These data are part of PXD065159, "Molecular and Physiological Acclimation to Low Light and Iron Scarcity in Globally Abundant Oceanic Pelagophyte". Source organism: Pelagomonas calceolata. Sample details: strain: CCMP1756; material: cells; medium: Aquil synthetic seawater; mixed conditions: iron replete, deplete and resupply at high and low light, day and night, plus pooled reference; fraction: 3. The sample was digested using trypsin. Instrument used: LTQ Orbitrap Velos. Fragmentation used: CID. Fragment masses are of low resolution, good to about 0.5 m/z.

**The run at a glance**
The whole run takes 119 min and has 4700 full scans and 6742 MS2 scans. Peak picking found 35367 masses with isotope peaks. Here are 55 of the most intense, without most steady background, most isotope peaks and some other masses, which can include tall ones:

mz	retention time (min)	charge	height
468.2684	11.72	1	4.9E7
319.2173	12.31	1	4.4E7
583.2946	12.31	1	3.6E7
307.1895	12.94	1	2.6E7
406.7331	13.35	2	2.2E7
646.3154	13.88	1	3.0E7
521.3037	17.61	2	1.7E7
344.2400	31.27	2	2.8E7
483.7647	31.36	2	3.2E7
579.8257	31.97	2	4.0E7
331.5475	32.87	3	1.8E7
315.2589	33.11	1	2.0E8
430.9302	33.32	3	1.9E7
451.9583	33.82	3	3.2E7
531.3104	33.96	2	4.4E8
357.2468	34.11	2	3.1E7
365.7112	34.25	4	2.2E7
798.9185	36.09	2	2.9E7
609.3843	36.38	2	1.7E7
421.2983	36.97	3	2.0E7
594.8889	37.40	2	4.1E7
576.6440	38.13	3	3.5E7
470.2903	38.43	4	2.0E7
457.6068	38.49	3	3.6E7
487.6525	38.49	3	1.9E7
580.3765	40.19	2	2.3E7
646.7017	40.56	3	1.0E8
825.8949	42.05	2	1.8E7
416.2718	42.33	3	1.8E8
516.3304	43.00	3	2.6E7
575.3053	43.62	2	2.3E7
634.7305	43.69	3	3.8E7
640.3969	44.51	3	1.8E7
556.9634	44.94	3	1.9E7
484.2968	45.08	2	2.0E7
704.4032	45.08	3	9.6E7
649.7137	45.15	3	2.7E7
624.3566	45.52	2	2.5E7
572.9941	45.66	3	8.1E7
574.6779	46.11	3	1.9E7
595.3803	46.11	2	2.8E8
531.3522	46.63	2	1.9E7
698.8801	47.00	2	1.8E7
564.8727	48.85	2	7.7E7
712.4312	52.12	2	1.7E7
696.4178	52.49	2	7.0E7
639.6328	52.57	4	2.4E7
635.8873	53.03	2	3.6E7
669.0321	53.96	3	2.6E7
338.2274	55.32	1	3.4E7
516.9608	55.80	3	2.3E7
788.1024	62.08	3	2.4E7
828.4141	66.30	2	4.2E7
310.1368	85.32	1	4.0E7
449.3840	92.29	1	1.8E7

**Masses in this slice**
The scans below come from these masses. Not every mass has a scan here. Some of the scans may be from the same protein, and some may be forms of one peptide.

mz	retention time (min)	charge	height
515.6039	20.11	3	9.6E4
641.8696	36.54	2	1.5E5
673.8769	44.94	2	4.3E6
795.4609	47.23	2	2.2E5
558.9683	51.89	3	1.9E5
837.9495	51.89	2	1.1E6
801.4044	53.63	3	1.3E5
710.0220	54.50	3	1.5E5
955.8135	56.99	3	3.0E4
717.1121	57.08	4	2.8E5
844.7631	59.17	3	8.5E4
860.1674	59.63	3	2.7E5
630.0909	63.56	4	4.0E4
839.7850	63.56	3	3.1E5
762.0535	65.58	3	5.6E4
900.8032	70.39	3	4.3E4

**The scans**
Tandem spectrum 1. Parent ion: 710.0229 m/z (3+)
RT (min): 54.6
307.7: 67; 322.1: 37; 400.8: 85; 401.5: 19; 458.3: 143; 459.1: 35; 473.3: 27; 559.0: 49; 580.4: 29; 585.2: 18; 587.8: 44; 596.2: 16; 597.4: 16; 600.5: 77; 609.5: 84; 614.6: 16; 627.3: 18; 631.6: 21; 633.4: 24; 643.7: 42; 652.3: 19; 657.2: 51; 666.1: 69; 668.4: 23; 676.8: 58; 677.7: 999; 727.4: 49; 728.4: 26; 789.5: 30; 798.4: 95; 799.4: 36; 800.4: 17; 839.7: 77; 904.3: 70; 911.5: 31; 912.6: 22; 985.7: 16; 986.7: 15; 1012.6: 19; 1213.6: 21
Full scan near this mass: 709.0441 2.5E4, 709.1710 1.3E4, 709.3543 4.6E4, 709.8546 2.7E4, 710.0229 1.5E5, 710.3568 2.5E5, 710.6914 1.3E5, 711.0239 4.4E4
Ranking:
* (tmt)-RIDADDSNTLAFEEFR [99%]
Peak labels: 458.3 = b6++; 798.4 = y6; 400.8 = b5++; 609.5 = b9++; 600.5 = b9-H2O++; 839.7 = b13++; 666.1 = b10++; 307.7 = b3++; 727.4 = y5; 559.0 = b8++; 322.1 = y2; 799.4 = y6 isotope; 911.5 = y7; 580.4 = y4; 728.4 = y5 isotope; 668.4 = b4-NH3; 912.6 = y7 isotope; 1213.6 = y10; 1012.6 = y8

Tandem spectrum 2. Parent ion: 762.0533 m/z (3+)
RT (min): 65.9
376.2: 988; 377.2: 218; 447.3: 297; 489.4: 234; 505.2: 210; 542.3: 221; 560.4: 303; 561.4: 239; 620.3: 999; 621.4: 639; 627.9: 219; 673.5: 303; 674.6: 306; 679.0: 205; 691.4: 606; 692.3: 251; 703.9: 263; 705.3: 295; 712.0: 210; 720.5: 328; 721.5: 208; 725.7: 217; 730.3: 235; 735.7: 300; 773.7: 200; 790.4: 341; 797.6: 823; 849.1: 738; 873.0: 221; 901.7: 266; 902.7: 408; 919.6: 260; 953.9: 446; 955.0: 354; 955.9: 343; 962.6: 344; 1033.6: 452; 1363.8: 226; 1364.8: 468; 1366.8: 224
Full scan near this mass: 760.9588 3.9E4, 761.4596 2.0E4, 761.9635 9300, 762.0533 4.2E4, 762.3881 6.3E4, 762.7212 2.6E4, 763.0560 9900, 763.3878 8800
Ranking:
* (tmt)-MEETSM(ox)ELGQLVDEAK(tmt) [55%]
* (tmt)-M(ox)EETSMELGQLVDEAK(tmt) [35%]
The doubt is over which residue is modified.
Peak labels under the best match: 376.2 = y1; 797.6 = b12++; 691.4 = y4; 962.6 = y15++; 790.4 = y5; 447.3 = y2; 919.6 = b14++; 692.3 = y4 isotope; 730.3 = y11-H2O++; 542.3 = b7++; 377.2 = y1 isotope

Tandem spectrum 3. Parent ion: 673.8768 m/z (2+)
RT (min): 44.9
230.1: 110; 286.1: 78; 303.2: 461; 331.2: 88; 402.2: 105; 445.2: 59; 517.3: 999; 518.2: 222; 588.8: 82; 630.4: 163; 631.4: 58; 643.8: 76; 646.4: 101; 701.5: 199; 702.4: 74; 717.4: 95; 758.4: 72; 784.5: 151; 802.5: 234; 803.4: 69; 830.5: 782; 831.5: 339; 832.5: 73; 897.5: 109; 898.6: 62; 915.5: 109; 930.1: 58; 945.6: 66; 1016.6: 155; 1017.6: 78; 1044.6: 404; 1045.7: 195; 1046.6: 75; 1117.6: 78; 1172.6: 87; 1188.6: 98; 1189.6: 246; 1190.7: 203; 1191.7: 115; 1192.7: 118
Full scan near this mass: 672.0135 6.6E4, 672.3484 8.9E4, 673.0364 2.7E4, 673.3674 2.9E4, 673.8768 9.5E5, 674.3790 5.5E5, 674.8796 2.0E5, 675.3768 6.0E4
Ranking:
* (tmt)-TADLATIEQR [99%]
Peak labels: 517.3 = b3; 830.5 = y7; 303.2 = y2; 1044.6 = b8; 831.5 = y7 isotope; 802.5 = b6; 518.2 = b3 isotope; 701.5 = b5; 1045.7 = b8 isotope; 630.4 = b4; 1016.6 = y9; 784.5 = b6-H2O; 915.5 = b7; 897.5 = b7-H2O; 402.2 = b2; 646.4 = y5; 717.4 = y6; 331.2 = b1; 1172.6 = b9; 286.1 = y2-NH3; 1017.6 = y9 isotope; 702.4 = b5 isotope; 803.4 = b6 isotope; 945.6 = y8; 898.6 = b7-H2O isotope; 631.4 = b4 isotope

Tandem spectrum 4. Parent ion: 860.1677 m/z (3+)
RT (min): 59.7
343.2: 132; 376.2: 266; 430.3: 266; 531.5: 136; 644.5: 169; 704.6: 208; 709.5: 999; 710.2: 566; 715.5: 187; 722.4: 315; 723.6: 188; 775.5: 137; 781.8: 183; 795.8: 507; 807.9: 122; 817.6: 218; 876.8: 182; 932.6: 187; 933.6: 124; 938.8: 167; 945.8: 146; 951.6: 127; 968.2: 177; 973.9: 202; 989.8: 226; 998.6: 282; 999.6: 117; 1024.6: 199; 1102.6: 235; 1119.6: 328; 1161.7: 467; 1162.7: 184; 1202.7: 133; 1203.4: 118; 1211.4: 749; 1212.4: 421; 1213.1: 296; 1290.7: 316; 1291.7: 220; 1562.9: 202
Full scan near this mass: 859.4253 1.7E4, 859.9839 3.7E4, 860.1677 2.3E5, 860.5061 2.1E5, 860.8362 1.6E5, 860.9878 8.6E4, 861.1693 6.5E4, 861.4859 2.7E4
Ranking:
* (tmt)-LSTLATETDAK(tmt)LTAAQEK(tmt) [99%]
Peak labels: 709.5 = y9++; 795.8 = b11++; 1161.7 = b9; 430.3 = b2; 376.2 = y1; 1102.6 = b17++; 989.8 = y7; 817.6 = y11++; 704.6 = y4; 973.9 = b15++; 1024.6 = y15++; 715.5 = b5; 932.6 = y13++; 1162.7 = b9 isotope; 876.8 = y6; 968.2 = y14++; 644.5 = b4; 945.8 = b7; 775.5 = y5; 531.5 = b3; 343.2 = b1

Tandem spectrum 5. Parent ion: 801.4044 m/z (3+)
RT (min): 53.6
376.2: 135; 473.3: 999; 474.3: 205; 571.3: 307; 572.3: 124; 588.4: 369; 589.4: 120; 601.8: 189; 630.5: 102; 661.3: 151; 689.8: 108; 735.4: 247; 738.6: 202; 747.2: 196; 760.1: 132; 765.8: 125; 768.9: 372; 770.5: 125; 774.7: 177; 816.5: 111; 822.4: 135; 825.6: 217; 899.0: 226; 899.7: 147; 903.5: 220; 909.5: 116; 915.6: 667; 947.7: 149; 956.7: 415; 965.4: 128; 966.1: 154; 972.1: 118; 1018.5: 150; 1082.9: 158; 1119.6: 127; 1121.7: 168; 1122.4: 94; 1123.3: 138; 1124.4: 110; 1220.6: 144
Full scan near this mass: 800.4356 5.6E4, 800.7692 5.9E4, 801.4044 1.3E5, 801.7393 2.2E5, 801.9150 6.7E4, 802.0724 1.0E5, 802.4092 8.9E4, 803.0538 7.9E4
Ranking:
* (tmt)-SGSSLELDTTGTDSSFDPK(tmt) [99%]
Peak labels: 473.3 = y2; 956.7 = b17-H2O++; 588.4 = y3; 571.3 = y3-NH3; 735.4 = y4; 899.0 = b16-H2O++; 903.5 = b7; 474.3 = y2 isotope; 601.8 = b10-H2O++; 661.3 = b5; 1018.5 = b8; 1220.6 = b10; 376.2 = y1; 822.4 = y5; 965.4 = b17++; 1119.6 = b9; 572.3 = y3-NH3 isotope; 589.4 = y3 isotope; 909.5 = y6; 689.8 = b12++; 630.5 = b11-H2O++

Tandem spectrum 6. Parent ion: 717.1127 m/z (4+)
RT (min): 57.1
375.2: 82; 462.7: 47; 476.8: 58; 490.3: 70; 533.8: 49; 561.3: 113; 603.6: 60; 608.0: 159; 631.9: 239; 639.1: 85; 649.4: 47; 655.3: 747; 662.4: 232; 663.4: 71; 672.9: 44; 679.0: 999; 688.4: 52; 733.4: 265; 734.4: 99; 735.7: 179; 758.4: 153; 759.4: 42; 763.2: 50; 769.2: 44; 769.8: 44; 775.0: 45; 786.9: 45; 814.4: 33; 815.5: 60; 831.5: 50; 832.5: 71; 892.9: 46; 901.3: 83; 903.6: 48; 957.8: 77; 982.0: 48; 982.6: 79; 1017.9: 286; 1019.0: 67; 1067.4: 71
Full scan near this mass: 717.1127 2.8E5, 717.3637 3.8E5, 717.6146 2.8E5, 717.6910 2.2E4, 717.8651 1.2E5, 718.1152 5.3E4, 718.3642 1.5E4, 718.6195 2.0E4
Ranking:
* (tmt)-NAEVDGHLQQLRDDAAAVATADAER [99%]
Peak labels: 679.0 = b17+++; 655.3 = b16+++; 1017.9 = b17++; 733.4 = y7; 662.4 = y6; 735.7 = b19+++ or y21-H2O+++; 608.0 = b14+++; 758.4 = b5; 561.3 = y5; 734.4 = y7 isotope; 901.3 = y17++; 375.2 = y3; 832.5 = y8; 663.4 = y6 isotope; 490.3 = y4; 476.8 = b7++; 903.6 = y9; 982.0 = b16++; 759.4 = b5 isotope; 814.4 = y8-H2O

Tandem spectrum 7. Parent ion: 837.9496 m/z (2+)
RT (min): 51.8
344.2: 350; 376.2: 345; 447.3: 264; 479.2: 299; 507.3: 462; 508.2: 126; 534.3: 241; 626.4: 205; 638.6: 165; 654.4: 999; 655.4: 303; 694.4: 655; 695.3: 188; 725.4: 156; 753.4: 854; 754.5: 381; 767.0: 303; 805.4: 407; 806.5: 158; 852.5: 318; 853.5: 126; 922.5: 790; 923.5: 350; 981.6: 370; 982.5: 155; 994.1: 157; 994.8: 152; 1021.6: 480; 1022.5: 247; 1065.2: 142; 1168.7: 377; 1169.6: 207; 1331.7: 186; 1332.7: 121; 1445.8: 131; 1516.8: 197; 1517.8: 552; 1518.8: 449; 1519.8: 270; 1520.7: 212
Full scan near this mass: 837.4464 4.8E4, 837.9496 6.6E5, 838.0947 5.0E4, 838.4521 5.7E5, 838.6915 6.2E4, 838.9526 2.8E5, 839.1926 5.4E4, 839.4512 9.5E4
Ranking:
* (tmt)-NYFVVEC(cam)SAK(tmt) [99%]
Peak labels: 654.4 = b3; 753.4 = b4; 922.5 = y6; 694.4 = y4; 1021.6 = y7; 507.3 = b2; 754.5 = b4 isotope; 1168.7 = y8; 981.6 = b6; 344.2 = b1; 923.5 = y6 isotope; 376.2 = y1; 852.5 = b5; 655.4 = b3 isotope; 479.2 = a2; 447.3 = y2; 1022.5 = y7 isotope; 534.3 = y3; 1169.6 = y8 isotope; 626.4 = a3; 695.3 = y4 isotope; 1331.7 = y9; 725.4 = a4; 982.5 = b6 isotope; 508.2 = b2 isotope; 853.5 = b5 isotope; 1332.7 = y9 isotope

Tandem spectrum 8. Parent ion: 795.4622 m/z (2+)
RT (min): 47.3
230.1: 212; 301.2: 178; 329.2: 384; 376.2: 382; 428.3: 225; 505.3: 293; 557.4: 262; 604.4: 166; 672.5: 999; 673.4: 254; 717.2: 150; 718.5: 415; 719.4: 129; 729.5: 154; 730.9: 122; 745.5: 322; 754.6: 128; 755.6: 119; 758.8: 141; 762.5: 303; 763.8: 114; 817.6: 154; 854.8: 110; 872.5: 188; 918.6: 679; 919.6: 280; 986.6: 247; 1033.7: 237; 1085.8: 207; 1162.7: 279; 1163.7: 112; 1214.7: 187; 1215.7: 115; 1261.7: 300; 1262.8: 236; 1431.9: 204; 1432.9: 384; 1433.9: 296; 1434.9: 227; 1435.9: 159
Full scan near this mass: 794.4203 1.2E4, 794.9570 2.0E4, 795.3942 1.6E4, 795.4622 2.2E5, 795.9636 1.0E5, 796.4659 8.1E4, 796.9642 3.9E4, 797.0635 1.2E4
Ranking:
* (tmt)-VVEDTVNVEK(tmt) [99%]
Peak labels: 672.5 = b4; 918.6 = y6; 718.5 = y4; 329.2 = b1; 376.2 = y1; 745.5 = a5; 1261.7 = y9; 505.3 = y2; 919.6 = y6 isotope; 1162.7 = y8; 557.4 = b3; 673.4 = b4 isotope; 986.6 = b7; 1033.7 = y7; 1262.8 = y9 isotope; 428.3 = b2; 1085.8 = b8; 872.5 = b6; 1214.7 = b9; 301.2 = a1; 604.4 = y3; 817.6 = y5; 719.4 = y4 isotope; 1215.7 = b9 isotope; 1163.7 = y8 isotope

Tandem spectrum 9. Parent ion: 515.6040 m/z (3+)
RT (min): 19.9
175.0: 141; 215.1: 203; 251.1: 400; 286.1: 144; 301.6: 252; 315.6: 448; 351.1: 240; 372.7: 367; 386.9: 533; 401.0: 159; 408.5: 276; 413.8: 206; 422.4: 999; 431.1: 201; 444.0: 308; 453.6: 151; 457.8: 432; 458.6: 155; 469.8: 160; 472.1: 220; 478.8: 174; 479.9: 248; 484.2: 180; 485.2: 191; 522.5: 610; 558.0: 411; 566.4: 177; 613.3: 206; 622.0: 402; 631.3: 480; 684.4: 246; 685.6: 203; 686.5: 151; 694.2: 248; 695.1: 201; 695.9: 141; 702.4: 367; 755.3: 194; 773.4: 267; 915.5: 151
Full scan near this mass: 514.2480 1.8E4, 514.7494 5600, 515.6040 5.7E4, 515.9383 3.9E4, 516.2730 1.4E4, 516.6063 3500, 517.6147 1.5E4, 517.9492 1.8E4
Ranking:
* (tmt)-RDEAAAAEAQQR [99%]
Peak labels: 422.4 = b6++; 522.5 = b8++; 386.9 = b5++; 631.3 = y5; 315.6 = b3++; 457.8 = b7++; 558.0 = b9++; 622.0 = b10++; 251.1 = b2++; 702.4 = y6; 773.4 = y7; 684.4 = b4-NH3 or y6-H2O; 431.1 = y3; 755.3 = b5-NH3 or y7-H2O; 485.2 = y4-NH3; 484.2 = y4-H2O or b2-NH3; 915.5 = y9; 286.1 = y2-NH3; 175.0 = y1

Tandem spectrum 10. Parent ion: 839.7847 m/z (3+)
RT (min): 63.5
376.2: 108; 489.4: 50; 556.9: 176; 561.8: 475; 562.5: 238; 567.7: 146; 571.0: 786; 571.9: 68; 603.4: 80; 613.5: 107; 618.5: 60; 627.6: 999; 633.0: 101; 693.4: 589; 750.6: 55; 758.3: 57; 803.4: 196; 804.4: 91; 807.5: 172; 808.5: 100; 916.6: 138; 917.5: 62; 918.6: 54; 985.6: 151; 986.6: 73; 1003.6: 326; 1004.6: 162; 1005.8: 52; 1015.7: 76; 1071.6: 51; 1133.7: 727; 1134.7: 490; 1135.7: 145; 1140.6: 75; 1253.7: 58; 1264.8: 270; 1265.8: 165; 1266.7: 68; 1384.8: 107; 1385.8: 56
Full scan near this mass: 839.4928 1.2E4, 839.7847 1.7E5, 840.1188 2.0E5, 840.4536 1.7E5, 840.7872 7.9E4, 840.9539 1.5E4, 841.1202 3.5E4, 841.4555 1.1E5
Ranking:
* (tmt)-LSEEDISHIMPTQGFNIK(tmt) [99%]
Peak labels: 627.6 = b9++; 571.0 = b8++; 1133.7 = y8; 1134.7 = y8 isotope; 1003.6 = b7; 1264.8 = y9; 803.4 = b5; 807.5 = y5; 1265.8 = y9 isotope; 1004.6 = b7 isotope; 985.6 = b7-H2O; 567.7 = y8++; 916.6 = b6; 376.2 = y1 or y4++; 1384.8 = b10; 633.0 = y9++; 808.5 = y5 isotope; 804.4 = b5 isotope; 603.4 = y3; 1140.6 = b8; 986.6 = b7-H2O isotope; 618.5 = b9-H2O++; 1253.7 = b9; 758.3 = y11++; 1385.8 = b10 isotope; 750.6 = y4; 1071.6 = b17++; 489.4 = y2

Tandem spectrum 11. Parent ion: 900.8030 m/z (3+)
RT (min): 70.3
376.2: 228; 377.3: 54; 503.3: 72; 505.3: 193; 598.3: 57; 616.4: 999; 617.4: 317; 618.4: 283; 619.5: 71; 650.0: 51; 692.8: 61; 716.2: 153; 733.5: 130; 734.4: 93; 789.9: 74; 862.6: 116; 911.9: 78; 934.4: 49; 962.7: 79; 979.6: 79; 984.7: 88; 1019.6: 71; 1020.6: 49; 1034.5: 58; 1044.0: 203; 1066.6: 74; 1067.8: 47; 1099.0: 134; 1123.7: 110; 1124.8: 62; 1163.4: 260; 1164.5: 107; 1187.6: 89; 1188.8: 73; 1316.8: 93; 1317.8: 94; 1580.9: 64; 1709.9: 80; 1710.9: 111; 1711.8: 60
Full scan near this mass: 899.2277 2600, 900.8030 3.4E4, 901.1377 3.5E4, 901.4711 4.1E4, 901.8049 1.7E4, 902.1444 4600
Ranking:
* (tmt)-ATTIPGC(cam)EGSLGGFGSVFDLEK(tmt) [90%]
Peak labels: 616.4 = b4; 617.4 = b4 isotope; 618.4 = y3; 1163.4 = b21++; 376.2 = y1; 505.3 = y2; 716.2 = b13++; 1099.0 = b20++; 733.5 = y4; 862.6 = y5-H2O; 1123.7 = y8; 1317.8 = b11 isotope; 1316.8 = b11; 984.7 = b18++; 962.7 = y6-NH3; 979.6 = y6; 1066.6 = y7; 789.9 = b14++; 503.3 = b3; 619.5 = y3 isotope; 1124.8 = y8 isotope; 692.8 = y11++; 598.3 = b4-H2O; 377.3 = y1 isotope; 650.0 = b11-H2O++; 1067.8 = y7 isotope

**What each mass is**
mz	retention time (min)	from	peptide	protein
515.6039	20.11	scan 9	(tmt)-RDEAAAAEAQQR	Uncharacterized protein (A0A8J2X0R4)
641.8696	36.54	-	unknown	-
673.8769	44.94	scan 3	(tmt)-TADLATIEQR	Uncharacterized protein (A0A8J2X0R4)
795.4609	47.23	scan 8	(tmt)-VVEDTVNVEK(tmt)	EF-hand domain-containing protein (A0A8J2T126)
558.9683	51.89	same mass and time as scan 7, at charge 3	(tmt)-NYFVVEC(cam)SAK(tmt)	ADP-ribosylation factor-like protein 3 (A0A7S3ZVL2)
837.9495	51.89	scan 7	(tmt)-NYFVVEC(cam)SAK(tmt)	ADP-ribosylation factor-like protein 3 (A0A7S3ZVL2)
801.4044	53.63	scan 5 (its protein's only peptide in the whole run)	(tmt)-SGSSLELDTTGTDSSFDPK(tmt)	Minichromosome loss protein Mcl1 middle region domain-containing protein (A0A8J2SRC8) (rests on one peptide)
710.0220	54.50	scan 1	(tmt)-RIDADDSNTLAFEEFR	EF-hand domain-containing protein (A0A8J2T126)
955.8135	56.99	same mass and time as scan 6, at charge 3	(tmt)-NAEVDGHLQQLRDDAAAVATADAER	Uncharacterized protein (A0A8J2X0R4)
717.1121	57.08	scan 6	(tmt)-NAEVDGHLQQLRDDAAAVATADAER	Uncharacterized protein (A0A8J2X0R4)
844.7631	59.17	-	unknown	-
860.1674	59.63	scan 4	(tmt)-LSTLATETDAK(tmt)LTAAQEK(tmt)	Uncharacterized protein (A0A8J2X0R4)
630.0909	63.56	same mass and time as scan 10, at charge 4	(tmt)-LSEEDISHIMPTQGFNIK(tmt)	ADP-ribosylation factor-like protein 3 (A0A7S3ZVL2)
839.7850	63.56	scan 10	(tmt)-LSEEDISHIMPTQGFNIK(tmt)	ADP-ribosylation factor-like protein 3 (A0A7S3ZVL2)
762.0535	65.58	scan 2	(tmt)-MEETSM(ox)ELGQLVDEAK(tmt) (site uncertain)	ADP-ribosylation factor-like protein 3 (A0A7S3ZVL2)
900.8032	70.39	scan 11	(tmt)-ATTIPGC(cam)EGSLGGFGSVFDLEK(tmt)	Trifunctional purine biosynthetic protein adenosine-3 (A0A8J2T178)

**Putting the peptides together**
- Scans 1 and 8: 2 peptides of EF-hand domain-containing protein (PECAL_5P23200, A0A8J2T126). These scans cover residues 742-757 and 829-838 of its 942 residues.
- Scans 2, 7 and 10: 3 peptides of ADP-ribosylation factor-like protein 3 (PCAL00307_LOCUS10885, A0A7S3ZVL2). These scans cover residues 324-341, 387-402 and 438-447 of its 467 residues.
- Scans 3, 4, 6 and 9: 4 peptides of Uncharacterized protein (PECAL_4P11630, A0A8J2X0R4). These scans cover residues 391-400, 564-581, 618-629 and 874-898 of its 1179 residues.